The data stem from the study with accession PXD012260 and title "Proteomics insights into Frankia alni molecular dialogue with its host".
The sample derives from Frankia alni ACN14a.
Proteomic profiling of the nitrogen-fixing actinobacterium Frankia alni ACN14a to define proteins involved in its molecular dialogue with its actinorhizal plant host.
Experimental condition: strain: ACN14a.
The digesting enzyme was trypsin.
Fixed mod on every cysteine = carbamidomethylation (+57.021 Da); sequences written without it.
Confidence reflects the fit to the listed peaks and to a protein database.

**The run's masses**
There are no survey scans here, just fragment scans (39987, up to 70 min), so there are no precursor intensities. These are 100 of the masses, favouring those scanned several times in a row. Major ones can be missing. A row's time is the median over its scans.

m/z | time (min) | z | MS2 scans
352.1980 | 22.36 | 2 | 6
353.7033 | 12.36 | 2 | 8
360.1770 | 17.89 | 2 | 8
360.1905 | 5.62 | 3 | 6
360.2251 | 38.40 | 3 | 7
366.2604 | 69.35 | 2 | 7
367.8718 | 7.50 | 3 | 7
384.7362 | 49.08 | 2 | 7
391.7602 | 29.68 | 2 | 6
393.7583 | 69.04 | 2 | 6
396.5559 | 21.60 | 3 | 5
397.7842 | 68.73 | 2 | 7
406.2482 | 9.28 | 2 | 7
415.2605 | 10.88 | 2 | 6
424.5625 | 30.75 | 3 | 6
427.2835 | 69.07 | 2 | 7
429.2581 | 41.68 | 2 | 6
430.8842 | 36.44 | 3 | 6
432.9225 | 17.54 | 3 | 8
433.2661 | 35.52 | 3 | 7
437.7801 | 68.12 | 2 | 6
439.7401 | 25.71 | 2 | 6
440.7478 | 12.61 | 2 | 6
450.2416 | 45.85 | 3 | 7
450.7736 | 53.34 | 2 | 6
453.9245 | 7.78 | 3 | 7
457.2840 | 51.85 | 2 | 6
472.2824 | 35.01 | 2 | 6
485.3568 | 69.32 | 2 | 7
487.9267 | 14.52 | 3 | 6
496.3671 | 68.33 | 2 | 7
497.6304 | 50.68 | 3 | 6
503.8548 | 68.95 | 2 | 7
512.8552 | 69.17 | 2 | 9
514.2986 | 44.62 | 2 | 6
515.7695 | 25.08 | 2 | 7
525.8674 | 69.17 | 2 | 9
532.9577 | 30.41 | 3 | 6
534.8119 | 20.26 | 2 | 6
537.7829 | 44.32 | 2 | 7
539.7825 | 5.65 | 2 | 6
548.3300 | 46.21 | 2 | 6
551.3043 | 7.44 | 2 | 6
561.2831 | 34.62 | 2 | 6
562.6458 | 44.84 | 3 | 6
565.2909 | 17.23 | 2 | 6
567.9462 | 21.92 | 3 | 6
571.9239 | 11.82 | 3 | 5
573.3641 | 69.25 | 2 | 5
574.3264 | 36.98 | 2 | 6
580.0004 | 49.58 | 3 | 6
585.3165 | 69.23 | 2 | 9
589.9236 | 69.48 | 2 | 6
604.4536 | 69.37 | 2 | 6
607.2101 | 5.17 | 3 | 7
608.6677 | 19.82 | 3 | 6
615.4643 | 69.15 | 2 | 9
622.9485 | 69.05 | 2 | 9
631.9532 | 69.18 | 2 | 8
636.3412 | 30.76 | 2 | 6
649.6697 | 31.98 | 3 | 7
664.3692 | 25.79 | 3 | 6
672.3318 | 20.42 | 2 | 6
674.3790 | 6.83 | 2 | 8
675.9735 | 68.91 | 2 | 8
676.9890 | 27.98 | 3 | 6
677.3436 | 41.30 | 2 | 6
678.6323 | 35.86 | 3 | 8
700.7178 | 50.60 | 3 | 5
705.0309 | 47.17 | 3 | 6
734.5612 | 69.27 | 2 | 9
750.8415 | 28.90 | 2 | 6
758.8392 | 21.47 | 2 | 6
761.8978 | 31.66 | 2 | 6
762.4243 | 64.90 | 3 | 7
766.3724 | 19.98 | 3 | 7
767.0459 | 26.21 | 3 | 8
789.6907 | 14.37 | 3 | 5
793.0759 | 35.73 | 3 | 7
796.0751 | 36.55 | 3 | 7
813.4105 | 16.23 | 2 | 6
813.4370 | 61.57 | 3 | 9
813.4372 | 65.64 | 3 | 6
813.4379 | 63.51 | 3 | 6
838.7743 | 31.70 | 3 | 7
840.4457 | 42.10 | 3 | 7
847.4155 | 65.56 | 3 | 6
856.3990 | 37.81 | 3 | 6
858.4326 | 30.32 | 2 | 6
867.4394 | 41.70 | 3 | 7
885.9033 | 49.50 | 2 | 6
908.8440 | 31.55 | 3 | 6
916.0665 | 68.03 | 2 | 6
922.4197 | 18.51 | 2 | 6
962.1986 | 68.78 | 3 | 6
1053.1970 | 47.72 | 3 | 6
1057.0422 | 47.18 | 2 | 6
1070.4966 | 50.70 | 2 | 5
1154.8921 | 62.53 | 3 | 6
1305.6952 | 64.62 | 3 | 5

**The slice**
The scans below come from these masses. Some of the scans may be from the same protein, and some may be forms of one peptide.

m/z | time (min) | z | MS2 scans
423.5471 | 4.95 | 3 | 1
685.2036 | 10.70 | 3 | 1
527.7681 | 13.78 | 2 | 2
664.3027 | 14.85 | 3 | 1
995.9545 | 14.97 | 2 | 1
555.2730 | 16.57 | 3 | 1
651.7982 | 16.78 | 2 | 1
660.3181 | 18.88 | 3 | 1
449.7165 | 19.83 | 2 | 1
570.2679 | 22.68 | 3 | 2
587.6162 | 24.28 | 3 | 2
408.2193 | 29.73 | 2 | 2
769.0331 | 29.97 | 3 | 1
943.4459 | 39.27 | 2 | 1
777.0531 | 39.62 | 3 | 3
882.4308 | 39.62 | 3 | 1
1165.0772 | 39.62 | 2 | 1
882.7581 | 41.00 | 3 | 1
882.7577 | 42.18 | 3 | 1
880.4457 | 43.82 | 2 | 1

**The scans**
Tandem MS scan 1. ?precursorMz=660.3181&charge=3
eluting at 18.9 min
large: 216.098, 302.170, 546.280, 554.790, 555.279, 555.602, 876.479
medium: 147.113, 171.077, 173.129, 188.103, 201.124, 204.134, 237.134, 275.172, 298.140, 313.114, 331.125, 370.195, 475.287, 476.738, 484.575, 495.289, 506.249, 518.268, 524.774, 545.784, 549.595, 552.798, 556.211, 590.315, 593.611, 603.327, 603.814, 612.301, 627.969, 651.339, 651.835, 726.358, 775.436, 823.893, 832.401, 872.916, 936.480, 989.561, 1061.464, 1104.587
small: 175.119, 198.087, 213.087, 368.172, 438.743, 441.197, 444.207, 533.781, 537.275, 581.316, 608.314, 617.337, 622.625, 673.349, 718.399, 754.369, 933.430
Assignments: {"y1": 175.119, "y6": 603.327, "y6(2+)": 302.170, "y10(2+)": 554.790, "y11(2+)": 612.301, "y13(2+)": 726.358, "y15(2+)": 832.401, "y16(3+)": 593.611, "y17(2+)": 933.430, "y17(3+)": 622.625, "b2": 201.124, "y10-H2O(2+)": 545.784, "y10-NH3(2+)": 546.280, "b3-H2O": 298.140, "a2": 173.129, "internal DPDL": 441.197, "internal DPRH": 506.249}
Likeliest peptide: LSDPDLDDPRHDTGRGGR [0.90]
From: FHA domain-containing protein (FRAAL6520, Q0RBP1)
Likely interfering peptide: NTDITGKDSLAGK, 2+, precursor 660.34. Ions: y1 147.113, y2 204.134, b2 216.098, y3 275.172, b3 331.125, b4 444.207, y5 475.287, y6 590.315, y9 876.479, y10 989.561, y11 1104.587

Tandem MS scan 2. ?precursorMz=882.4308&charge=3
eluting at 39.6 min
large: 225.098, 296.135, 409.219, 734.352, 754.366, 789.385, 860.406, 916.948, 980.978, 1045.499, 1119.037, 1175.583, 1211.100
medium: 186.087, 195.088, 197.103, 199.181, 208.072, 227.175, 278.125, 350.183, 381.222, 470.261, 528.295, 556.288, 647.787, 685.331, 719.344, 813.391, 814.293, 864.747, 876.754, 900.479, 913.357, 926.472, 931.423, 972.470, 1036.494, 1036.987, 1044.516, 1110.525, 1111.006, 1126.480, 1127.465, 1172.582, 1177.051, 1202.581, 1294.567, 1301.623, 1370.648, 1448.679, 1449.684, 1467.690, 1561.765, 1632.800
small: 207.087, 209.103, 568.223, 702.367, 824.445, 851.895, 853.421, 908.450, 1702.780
Assignments: {"y8": 789.385, "y15(2+)": 754.366, "y17(2+)": 860.406, "y18(2+)": 916.948, "y19(2+)": 980.978, "y20(2+)": 1045.499, "y21(2+)": 1119.037, "y22(2+)": 1175.583, "y23(2+)": 1211.100, "y24(3+)": 853.421, "b2": 225.098, "b3": 296.135, "b4": 409.219, "b5": 556.288, "b6": 685.331, "b7": 813.391, "b8": 926.472, "y17-NH3": 1702.780, "y17-NH3(2+)": 851.895, "y19-NH3(2+)": 972.470, "y20-H2O(2+)": 1036.494, "y20-NH3(2+)": 1036.987, "y21-NH3(2+)": 1110.525, "y23-NH3(2+)": 1202.581, "b2-H2O": 207.087, "b3-H2O": 278.125, "b23-NH3(2+)": 1177.051, "a2": 197.103, "a4": 381.222, "a5": 528.295, "precursor-NH3(3+)": 876.754, "internal HA": 209.103}
Likeliest peptide: SHALFEQLPDGGYAVRDPGSTNGTR [0.90]
From: FHA domain-containing protein (FRAAL6520, Q0RBP1)
Likely interfering peptide: LLAGDPAGGVVGDHAGDDAG, 2+, precursor 882.41. Ions: b2 227.175, b5 470.261, y9 814.293, y13 1126.480, y15 1294.567

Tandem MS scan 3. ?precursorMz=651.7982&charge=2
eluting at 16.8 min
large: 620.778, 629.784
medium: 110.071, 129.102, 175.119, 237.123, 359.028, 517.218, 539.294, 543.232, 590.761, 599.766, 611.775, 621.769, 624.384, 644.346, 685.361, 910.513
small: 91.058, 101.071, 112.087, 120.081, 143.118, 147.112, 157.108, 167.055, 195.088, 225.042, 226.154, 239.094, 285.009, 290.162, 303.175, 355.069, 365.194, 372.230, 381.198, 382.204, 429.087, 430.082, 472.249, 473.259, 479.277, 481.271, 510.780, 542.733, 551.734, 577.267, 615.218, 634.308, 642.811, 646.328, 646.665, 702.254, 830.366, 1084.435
Assignments: nothing assigned
Likeliest peptide: none found

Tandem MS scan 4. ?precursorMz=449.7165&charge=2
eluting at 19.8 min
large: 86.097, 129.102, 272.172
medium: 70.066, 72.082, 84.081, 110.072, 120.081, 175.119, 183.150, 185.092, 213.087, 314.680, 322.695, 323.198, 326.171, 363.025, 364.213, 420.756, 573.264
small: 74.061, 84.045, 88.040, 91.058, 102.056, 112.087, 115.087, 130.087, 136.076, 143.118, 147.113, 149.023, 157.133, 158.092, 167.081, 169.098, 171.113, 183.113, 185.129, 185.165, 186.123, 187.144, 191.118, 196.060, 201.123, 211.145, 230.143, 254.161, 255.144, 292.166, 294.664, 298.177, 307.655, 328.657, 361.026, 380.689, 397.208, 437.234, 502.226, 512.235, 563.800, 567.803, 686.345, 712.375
Assignments: {"y1": 175.119, "y2": 272.172, "y4": 502.226, "y5": 573.264, "y6": 686.345, "b2": 213.087, "b3": 326.171, "b4": 397.208, "b5": 512.235, "y1-NH3": 158.092, "y2-H2O": 254.161, "y2-NH3": 255.144, "a1": 88.040, "a2": 185.092, "a3": 298.177, "internal IA-CO": 157.133, "internal PI-CO": 183.150, "internal IA": 185.129, "internal PI": 211.145, "immonium P": 70.066, "immonium L/I": 86.097, "immonium R-NH3": 112.087}
Likeliest peptide: DPIADDPR [0.99]
From: FHA domain-containing protein (FRAAL6520, Q0RBP1)

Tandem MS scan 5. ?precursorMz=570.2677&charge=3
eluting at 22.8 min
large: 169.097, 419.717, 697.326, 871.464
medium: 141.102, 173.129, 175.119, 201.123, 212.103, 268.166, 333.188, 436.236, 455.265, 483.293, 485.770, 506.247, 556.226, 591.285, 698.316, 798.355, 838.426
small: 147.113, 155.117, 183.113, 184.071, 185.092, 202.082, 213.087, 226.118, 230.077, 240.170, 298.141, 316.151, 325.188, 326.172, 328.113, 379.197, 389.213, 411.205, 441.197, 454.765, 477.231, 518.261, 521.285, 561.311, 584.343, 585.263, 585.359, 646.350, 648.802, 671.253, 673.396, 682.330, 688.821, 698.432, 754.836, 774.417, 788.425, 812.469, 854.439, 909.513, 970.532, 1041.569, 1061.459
Compared with scan 1, this peptide measures about 270.15 Da lighter. Shared peaks include scan 1's b2 and y1. Moved by the same mass, divided by the ion's charge: scan 1's y10(2+) to 419.717 (y7(2+) here), y11(2+) to 477.231 (y8(2+) here), y13(2+) to 591.285 (y10(2+) here), y15(2+) to 697.326 (y12(2+) here), y17(2+) to 798.355 (y14(2+) here).
Assignments: {"y1": 175.119, "y3": 333.188, "y7": 838.426, "y7(2+)": 419.717, "y8(2+)": 477.231, "y10(2+)": 591.285, "y11(2+)": 648.802, "y12(2+)": 697.326, "y13(2+)": 754.836, "y14(2+)": 798.355, "b2": 201.123, "b3": 316.151, "y7-NH3(2+)": 411.205, "b2-H2O": 183.113, "b3-H2O": 298.141, "a2": 173.129, "internal DP-CO": 185.092, "internal DP": 213.087, "internal PDL": 326.172, "internal DPD": 328.113, "internal DPDL": 441.197, "internal DPRH": 506.247, "internal PDLDD": 556.226}
Likeliest peptide: LSDPDLDDPRHDTGR [0.99]
From: FHA domain-containing protein (FRAAL6520, Q0RBP1)

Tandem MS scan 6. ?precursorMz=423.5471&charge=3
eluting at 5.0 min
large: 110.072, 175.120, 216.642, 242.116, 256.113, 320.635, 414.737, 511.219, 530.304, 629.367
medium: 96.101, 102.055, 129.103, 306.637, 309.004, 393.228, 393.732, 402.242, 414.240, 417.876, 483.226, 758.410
Assignments: {"y1": 175.120, "y3": 402.242, "y4": 530.304, "y5": 629.367, "y6": 758.410, "b4": 511.219, "b4(2+)": 256.113, "b5(2+)": 320.635, "a4": 483.226, "precursor-NH3(3+)": 417.876, "immonium E": 102.055, "immonium H": 110.072}
Likeliest peptide: RGCHEVQQVR [0.99]
From: TIR domain-containing protein (FRAAL2319, Q0RNC1)

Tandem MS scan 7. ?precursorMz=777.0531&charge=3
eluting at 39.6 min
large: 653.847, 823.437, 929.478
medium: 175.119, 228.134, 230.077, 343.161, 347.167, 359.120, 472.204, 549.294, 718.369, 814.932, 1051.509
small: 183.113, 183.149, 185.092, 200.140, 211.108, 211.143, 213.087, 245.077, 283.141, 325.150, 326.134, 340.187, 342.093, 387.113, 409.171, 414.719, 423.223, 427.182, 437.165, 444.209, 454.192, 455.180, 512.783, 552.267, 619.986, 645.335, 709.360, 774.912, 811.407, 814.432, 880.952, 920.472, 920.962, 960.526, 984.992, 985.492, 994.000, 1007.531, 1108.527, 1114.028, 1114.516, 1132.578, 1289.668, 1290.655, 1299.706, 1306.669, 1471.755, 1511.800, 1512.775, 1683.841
Assignments: {"y1": 175.119, "y3": 347.167, "y7(2+)": 414.719, "y9(2+)": 512.783, "y12(2+)": 653.847, "y13(2+)": 718.369, "y14(2+)": 774.912, "y15(2+)": 823.437, "y16(2+)": 880.952, "y17(2+)": 929.478, "y18(2+)": 994.000, "y19(2+)": 1051.509, "y20(2+)": 1108.527, "b2": 228.134, "b3": 343.161, "b4": 472.204, "y7-NH3": 811.407, "y9-NH3": 1007.531, "y12-NH3": 1289.668, "y12-NH3(2+)": 645.335, "y13-H2O(2+)": 709.360, "y15-H2O(2+)": 814.432, "y15-NH3(2+)": 814.932, "y17-H2O(2+)": 920.472, "y17-NH3(2+)": 920.962, "y18-H2O(2+)": 984.992, "y18-NH3(2+)": 985.492, "b2-NH3": 211.108, "b3-H2O": 325.150, "b3-NH3": 326.134, "b4-H2O": 454.192, "b4-NH3": 455.180, "a2": 200.140, "a4": 444.209, "internal PI-CO": 183.149, "internal PD-CO": 185.092, "internal PI": 211.143, "internal PD": 213.087, "internal ND": 230.077, "internal DE": 245.077, "internal PGQ": 283.141, "internal PIE": 340.187, "internal NDE": 359.120, "internal PDPI": 423.223, "internal PDPIE": 552.267}
Likeliest peptide: LNDEPDPIEPGQPVPLRDGDR [0.99]
From: FHA domain-containing protein (FRAAL6520, Q0RBP1)

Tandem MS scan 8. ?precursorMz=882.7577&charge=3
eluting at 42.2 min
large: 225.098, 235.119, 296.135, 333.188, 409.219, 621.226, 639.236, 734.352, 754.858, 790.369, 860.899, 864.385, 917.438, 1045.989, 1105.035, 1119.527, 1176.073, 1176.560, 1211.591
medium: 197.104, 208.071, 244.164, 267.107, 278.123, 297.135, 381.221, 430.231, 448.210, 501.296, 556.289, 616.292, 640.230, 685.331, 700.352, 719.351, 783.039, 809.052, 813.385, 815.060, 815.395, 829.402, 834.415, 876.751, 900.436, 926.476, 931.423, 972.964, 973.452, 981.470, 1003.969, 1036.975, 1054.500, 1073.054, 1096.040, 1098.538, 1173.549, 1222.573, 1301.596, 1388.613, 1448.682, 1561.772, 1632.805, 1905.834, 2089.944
Compared with scan 2, this peptide measures about 0.98 Da heavier. Recurring here: that scan's b2, b3, b4, b5, b6, b7 and b8. Moved by the same mass, divided by the ion's charge: that scan's y8 to 790.369, y15(2+) to 754.858, y17(2+) to 860.899, y18(2+) to 917.438, y19(2+) to 981.470.
Assignments: {"y3": 333.188, "y8": 790.369, "y15(2+)": 754.858, "y17(2+)": 860.899, "y18(2+)": 917.438, "y19(2+)": 981.470, "y20(2+)": 1045.989, "y21(2+)": 1119.527, "y22(2+)": 1176.073, "y23(2+)": 1211.591, "b2": 225.098, "b3": 296.135, "b4": 409.219, "b5": 556.289, "b6": 685.331, "b7": 813.385, "b8": 926.476, "y19-NH3(2+)": 972.964, "b3-H2O": 278.123, "a2": 197.104, "precursor-H2O(3+)": 876.751}
Likeliest peptide: SHALFEQLPDGGYAVRDPGSTN(deam)GTR [0.90]
From: FHA domain-containing protein (FRAAL6520, Q0RBP1)

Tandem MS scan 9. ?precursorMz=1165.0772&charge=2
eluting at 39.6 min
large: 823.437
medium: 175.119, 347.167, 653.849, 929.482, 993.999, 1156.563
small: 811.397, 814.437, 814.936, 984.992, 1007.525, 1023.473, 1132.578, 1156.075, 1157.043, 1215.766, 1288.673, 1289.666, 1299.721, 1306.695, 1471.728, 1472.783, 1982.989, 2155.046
Same neutral mass as scan 7, at another charge and at about the same time. Shared peaks include scan 7's y1, y3, y12(2+), y15(2+), y17(2+) and y18(2+).
Assignments: {"y1": 175.119, "y3": 347.167, "y12": 1306.695, "y12(2+)": 653.849, "y15(2+)": 823.437, "y17(2+)": 929.482, "y18(2+)": 993.999, "b9": 1023.473, "b18": 1982.989, "b20": 2155.046, "y7-NH3": 811.397, "y9-NH3": 1007.525, "y12-H2O": 1288.673, "y12-NH3": 1289.666, "y15-H2O(2+)": 814.437, "y15-NH3(2+)": 814.936, "y18-H2O(2+)": 984.992, "precursor-H2O(2+)": 1156.075, "precursor-NH3(2+)": 1156.563}
Likeliest peptide: LNDEPDPIEPGQPVPLRDGDR [0.90]
From: FHA domain-containing protein (FRAAL6520, Q0RBP1)

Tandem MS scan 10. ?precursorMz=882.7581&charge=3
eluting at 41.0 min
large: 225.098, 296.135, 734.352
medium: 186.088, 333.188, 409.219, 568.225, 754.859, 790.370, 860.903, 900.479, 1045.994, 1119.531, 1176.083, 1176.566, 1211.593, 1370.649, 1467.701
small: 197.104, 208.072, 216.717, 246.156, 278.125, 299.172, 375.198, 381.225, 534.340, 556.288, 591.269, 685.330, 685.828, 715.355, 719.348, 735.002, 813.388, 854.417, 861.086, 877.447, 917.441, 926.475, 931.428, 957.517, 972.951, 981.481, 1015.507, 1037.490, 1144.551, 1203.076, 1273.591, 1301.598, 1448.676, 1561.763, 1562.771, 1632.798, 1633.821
Same precursor as scan 8. Shared peaks include that scan's y15(2+), y17(2+), y18(2+), y19(2+), y20(2+), y21(2+), y22(2+) and y23(2+).
Assignments: {"y3": 333.188, "y8": 790.370, "y15(2+)": 754.859, "y17(2+)": 860.903, "y18(2+)": 917.441, "y19(2+)": 981.481, "y20(2+)": 1045.994, "y21(2+)": 1119.531, "y22(2+)": 1176.083, "y23(2+)": 1211.593, "b2": 225.098, "b3": 296.135, "b4": 409.219, "b5": 556.288, "b6": 685.330, "b7": 813.388, "b8": 926.475, "y19-NH3(2+)": 972.951, "y20-NH3(2+)": 1037.490, "y23-NH3(2+)": 1203.076, "b3-H2O": 278.125, "a2": 197.104, "a4": 381.225}
Likeliest peptide: SHALFEQLPDGGYAVRDPGSTN(deam)GTR [0.85]
From: FHA domain-containing protein (FRAAL6520, Q0RBP1)

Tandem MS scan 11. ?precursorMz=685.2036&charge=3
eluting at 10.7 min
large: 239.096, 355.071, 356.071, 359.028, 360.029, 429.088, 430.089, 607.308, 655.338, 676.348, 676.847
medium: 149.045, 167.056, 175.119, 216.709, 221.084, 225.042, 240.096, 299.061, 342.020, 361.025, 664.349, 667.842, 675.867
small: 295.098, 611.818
Assignments: nothing assigned
Likeliest peptide: no confident match

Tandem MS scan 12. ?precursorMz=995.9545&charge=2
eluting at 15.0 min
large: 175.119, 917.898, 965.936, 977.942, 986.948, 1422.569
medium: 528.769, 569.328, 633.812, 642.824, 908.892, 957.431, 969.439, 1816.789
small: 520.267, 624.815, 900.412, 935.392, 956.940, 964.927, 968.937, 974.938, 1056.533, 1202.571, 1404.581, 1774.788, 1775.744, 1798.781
Assignments: {"y1": 175.119, "y4": 569.328, "y8": 1056.533, "y10(2+)": 642.824, "b14": 1422.569, "b17": 1816.789, "b17(2+)": 908.892, "y10-H2O(2+)": 633.812, "b14-H2O": 1404.581, "b17-H2O": 1798.781, "precursor-H2O(2+)": 986.948}
Likeliest peptide: GAGGYGEDLDRESDTHRR [0.90]
From: FHA domain-containing protein (FRAAL6520, Q0RBP1)

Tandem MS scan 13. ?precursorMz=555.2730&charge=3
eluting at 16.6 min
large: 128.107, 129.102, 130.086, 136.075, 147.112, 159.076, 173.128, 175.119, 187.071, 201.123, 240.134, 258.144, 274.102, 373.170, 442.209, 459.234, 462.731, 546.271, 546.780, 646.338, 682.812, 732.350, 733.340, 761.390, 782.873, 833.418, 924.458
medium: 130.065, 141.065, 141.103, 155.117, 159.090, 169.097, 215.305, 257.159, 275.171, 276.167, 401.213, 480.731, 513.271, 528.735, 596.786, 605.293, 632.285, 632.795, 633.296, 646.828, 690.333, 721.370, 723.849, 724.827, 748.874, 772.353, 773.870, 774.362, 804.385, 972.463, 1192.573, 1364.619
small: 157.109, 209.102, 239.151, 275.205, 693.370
Assignments: nothing assigned
Likeliest peptide: unidentified

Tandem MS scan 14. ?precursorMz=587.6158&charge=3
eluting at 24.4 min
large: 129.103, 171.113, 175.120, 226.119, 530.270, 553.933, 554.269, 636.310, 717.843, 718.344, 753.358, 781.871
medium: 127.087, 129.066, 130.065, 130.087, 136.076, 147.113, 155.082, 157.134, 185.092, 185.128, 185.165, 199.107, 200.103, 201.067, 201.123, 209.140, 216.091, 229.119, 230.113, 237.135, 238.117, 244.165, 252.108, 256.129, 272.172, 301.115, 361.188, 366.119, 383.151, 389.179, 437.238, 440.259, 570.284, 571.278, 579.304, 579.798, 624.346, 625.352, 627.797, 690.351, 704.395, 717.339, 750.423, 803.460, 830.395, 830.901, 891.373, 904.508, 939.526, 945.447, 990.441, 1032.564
Assignments: {"y1": 175.120, "y4": 440.259, "y8(2+)": 437.238, "y10(2+)": 530.270, "y12(2+)": 636.310, "y13(2+)": 717.843, "y14(2+)": 753.358, "y15(2+)": 781.871, "y16(2+)": 830.395, "y16(3+)": 553.933, "b2": 199.107, "b3": 256.129, "y12-NH3(2+)": 627.797, "b3-H2O": 238.117, "a2": 171.113, "internal PG-CO": 127.087, "internal GA": 129.066, "internal PG": 155.082, "internal PGA": 226.119, "internal PGAY": 389.179, "immonium Y": 136.076, "y16(3+) iso1": 554.269, "y13(2+) iso1": 718.344, "y16(2+) iso1": 830.901}
Likeliest peptide: TPGAYPDADRGGYPPAR [0.99]
From: FHA domain-containing protein (FRAAL6520, Q0RBP1)

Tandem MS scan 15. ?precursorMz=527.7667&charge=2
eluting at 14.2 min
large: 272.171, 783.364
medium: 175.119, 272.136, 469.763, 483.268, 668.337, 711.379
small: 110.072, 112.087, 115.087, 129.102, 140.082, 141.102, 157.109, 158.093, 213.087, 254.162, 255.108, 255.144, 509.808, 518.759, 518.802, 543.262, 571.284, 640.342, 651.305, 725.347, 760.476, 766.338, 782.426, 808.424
Compared with scan 4, this peptide measures about 156.10 Da heavier. The peaks in common include scan 4's y1 and y2. Moved by the same mass: that scan's b5 to 668.337 (b6 here).
Assignments: {"y1": 175.119, "y2": 272.171, "b2": 272.136, "b6": 668.337, "b7": 783.364, "y1-H2O": 157.109, "y1-NH3": 158.093, "y2-H2O": 254.162, "y2-NH3": 255.144, "b2-NH3": 255.108, "b6-NH3": 651.305, "b7-NH3": 766.338, "a6": 640.342, "precursor-H2O(2+)": 518.759, "internal DP": 213.087, "immonium R-NH3": 112.087}
Likeliest peptide: RDPIADDPR [0.99]
From: FHA domain-containing protein (FRAAL6520, Q0RBP1)

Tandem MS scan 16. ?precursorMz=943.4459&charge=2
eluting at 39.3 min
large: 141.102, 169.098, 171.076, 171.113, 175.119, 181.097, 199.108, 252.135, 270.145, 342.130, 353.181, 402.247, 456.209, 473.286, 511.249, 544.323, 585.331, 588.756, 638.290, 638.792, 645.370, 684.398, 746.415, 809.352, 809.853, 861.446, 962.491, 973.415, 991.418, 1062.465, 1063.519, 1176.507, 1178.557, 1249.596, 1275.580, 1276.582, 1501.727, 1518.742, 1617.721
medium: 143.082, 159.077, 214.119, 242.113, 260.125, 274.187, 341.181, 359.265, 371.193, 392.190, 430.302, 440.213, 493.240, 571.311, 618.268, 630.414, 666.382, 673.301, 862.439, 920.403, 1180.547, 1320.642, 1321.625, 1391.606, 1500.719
Assignments: {"y1": 175.119, "y7": 920.403, "y11": 1276.582, "y11(2+)": 638.792, "y12": 1391.606, "y14": 1617.721, "y14(2+)": 809.352, "b2": 169.098, "y5-NH3": 673.301, "a2": 141.102, "y14(2+) iso1": 809.853}
Likeliest peptide: APVPEDPGTTETEAWER isolated at M+1 [0.70]
From: TIR domain-containing protein (FRAAL2319, Q0RNC1), if the peptide is right

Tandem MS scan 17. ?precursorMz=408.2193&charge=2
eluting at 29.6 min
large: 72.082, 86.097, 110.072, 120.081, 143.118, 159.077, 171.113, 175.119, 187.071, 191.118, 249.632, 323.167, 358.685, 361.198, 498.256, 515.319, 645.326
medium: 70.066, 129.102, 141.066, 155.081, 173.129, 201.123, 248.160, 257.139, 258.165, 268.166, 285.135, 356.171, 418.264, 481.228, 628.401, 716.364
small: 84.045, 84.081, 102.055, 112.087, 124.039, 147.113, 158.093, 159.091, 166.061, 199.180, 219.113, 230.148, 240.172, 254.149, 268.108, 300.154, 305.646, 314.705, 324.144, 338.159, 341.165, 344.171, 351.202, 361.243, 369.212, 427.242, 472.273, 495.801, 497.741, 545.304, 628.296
Assignments: nothing assigned
Likeliest peptide: none found

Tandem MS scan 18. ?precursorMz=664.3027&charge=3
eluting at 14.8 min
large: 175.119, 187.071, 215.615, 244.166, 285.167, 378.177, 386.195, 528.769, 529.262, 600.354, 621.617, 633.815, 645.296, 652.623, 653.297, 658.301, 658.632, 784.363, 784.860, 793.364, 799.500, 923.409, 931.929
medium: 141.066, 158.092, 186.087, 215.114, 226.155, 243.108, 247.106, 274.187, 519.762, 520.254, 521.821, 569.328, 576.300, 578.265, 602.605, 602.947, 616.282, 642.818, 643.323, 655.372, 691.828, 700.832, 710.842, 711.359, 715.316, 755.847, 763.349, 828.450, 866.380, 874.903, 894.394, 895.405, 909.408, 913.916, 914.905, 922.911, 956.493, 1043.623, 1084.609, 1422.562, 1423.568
Same neutral mass as scan 12, in a different charge state and at about the same time. Recurring here: scan 12's b14, y1, y4 and y10(2+).
Assignments: {"y1": 175.119, "y4": 569.328, "y4(2+)": 285.167, "y6(2+)": 386.195, "y8(2+)": 528.769, "y10(2+)": 642.818, "y13(2+)": 793.364, "y14(2+)": 874.903, "y16(2+)": 931.929, "y16(3+)": 621.617, "y17(3+)": 645.296, "b3": 186.087, "b4": 243.108, "b14": 1422.562, "y8-H2O(2+)": 519.762, "y8-NH3(2+)": 520.254, "y10-H2O(2+)": 633.815, "y11-NH3(2+)": 691.828, "y12-H2O(2+)": 755.847, "y13-H2O(2+)": 784.363, "y13-NH3(2+)": 784.860, "y14-NH3(2+)": 866.380, "y15-H2O(2+)": 894.394, "y16-H2O(2+)": 922.911, "y16-NH3(2+)": 923.409, "a3": 158.092, "a4": 215.114, "precursor-H2O(3+)": 658.301, "precursor-NH3(3+)": 658.632, "internal GE": 187.071, "y10(2+) iso1": 643.323, "b14 iso1": 1423.568}
Likeliest peptide: GAGGYGEDLDRESDTHRR [0.99]
From: FHA domain-containing protein (FRAAL6520, Q0RBP1)

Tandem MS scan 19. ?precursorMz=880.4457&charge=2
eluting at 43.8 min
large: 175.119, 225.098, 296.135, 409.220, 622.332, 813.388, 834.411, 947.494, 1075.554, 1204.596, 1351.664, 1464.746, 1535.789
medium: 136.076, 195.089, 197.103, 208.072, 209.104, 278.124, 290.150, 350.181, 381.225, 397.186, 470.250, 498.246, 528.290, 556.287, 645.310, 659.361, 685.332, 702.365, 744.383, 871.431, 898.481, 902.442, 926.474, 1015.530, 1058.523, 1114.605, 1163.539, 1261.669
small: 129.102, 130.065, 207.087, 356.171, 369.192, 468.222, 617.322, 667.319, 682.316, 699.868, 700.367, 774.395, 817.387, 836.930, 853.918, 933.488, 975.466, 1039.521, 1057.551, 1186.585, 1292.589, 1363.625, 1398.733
Relative to scan 2, the neutral mass is about 885.39 Da lighter. The peaks in common include that scan's b2, b3, b4, b5, b6, b7 and b8.
Assignments: {"y1": 175.119, "y6": 622.332, "y8": 834.411, "y9": 947.494, "y10": 1075.554, "y11": 1204.596, "y12": 1351.664, "y13": 1464.746, "y14": 1535.789, "y15(2+)": 836.930, "b2": 225.098, "b3": 296.135, "b4": 409.220, "b5": 556.287, "b6": 685.332, "b7": 813.388, "b8": 926.474, "y8-NH3": 817.387, "y10-H2O": 1057.551, "y10-NH3": 1058.523, "y11-H2O": 1186.585, "b2-H2O": 207.087, "b3-H2O": 278.124, "b6-H2O": 667.319, "a2": 197.103, "a4": 381.225, "a5": 528.290, "a8": 898.481, "precursor-H2O(2+)": 871.431, "internal HA": 209.104, "immonium Y": 136.076}
Likeliest peptide: SHALFEQLPDGGYAVR [0.99]
From: FHA domain-containing protein (FRAAL6520, Q0RBP1)

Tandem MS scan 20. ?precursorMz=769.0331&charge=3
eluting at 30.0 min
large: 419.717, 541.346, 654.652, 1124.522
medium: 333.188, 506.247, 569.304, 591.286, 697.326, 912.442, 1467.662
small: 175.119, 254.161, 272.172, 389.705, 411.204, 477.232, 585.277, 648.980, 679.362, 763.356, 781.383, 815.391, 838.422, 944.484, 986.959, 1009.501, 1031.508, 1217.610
Relative to scan 5, the neutral mass is about 596.30 Da heavier. Recurring here: that scan's y1, y3, y7, y7(2+), y8(2+), y10(2+) and y12(2+). Shifted by that mass: scan 5's b3 to 912.442 (b8 here).
Assignments: {"y1": 175.119, "y3": 333.188, "y5": 585.277, "y7": 838.422, "y7(2+)": 419.717, "y8(2+)": 477.232, "y10(2+)": 591.286, "y12(2+)": 697.326, "y17(3+)": 654.652, "b8": 912.442, "b9": 1009.501, "b10": 1124.522, "b13": 1467.662, "b17(2+)": 986.959, "y7-NH3(2+)": 411.204, "precursor-NH3(3+)": 763.356, "internal PR": 254.161, "internal DPRH": 506.247, "internal PRLSD": 569.304}
Likeliest peptide: LDDPRLSDPDLDDPRHDTGR [0.90]
From: FHA domain-containing protein (FRAAL6520, Q0RBP1)

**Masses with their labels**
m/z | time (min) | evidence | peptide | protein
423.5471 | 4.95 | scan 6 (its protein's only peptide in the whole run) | RGCHEVQQVR | TIR domain-containing protein (Q0RNC1) (rests on one peptide)
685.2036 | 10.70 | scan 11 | no label | -
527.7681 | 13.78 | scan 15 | RDPIADDPR | FHA domain-containing protein (Q0RBP1)
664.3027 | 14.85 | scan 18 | GAGGYGEDLDRESDTHRR | FHA domain-containing protein (Q0RBP1)
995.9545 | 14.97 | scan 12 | GAGGYGEDLDRESDTHRR | FHA domain-containing protein (Q0RBP1)
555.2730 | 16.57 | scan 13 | no label | -
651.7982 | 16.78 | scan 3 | no label | -
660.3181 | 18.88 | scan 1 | LSDPDLDDPRHDTGRGGR | FHA domain-containing protein (Q0RBP1)
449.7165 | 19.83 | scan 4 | DPIADDPR | FHA domain-containing protein (Q0RBP1)
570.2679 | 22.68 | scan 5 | LSDPDLDDPRHDTGR | FHA domain-containing protein (Q0RBP1)
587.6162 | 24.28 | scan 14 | TPGAYPDADRGGYPPAR | FHA domain-containing protein (Q0RBP1)
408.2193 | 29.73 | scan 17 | no label | -
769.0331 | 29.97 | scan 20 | LDDPRLSDPDLDDPRHDTGR | FHA domain-containing protein (Q0RBP1)
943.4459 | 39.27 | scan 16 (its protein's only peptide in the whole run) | APVPEDPGTTETEAWER isolated at M+1 (uncertain) | TIR domain-containing protein (Q0RNC1), if the peptide is right (rests on one peptide)
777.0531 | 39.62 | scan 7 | LNDEPDPIEPGQPVPLRDGDR | FHA domain-containing protein (Q0RBP1)
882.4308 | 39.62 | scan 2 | SHALFEQLPDGGYAVRDPGSTNGTR | FHA domain-containing protein (Q0RBP1)
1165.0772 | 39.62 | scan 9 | LNDEPDPIEPGQPVPLRDGDR | FHA domain-containing protein (Q0RBP1)
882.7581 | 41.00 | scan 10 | SHALFEQLPDGGYAVRDPGSTN(deam)GTR | FHA domain-containing protein (Q0RBP1)
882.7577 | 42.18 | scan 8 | SHALFEQLPDGGYAVRDPGSTN(deam)GTR | FHA domain-containing protein (Q0RBP1)
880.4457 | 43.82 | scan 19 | SHALFEQLPDGGYAVR | FHA domain-containing protein (Q0RBP1)

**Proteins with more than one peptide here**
- Scans 1, 2, 4, 5, 7, 8, 9, 10, 12, 14, 15, 18, 19 and 20: 10 peptides of FHA domain-containing protein (FRAAL6520, Q0RBP1). These scans cover residues 249-265, 269-286, 341-372 and 455-500 of its 514 residues.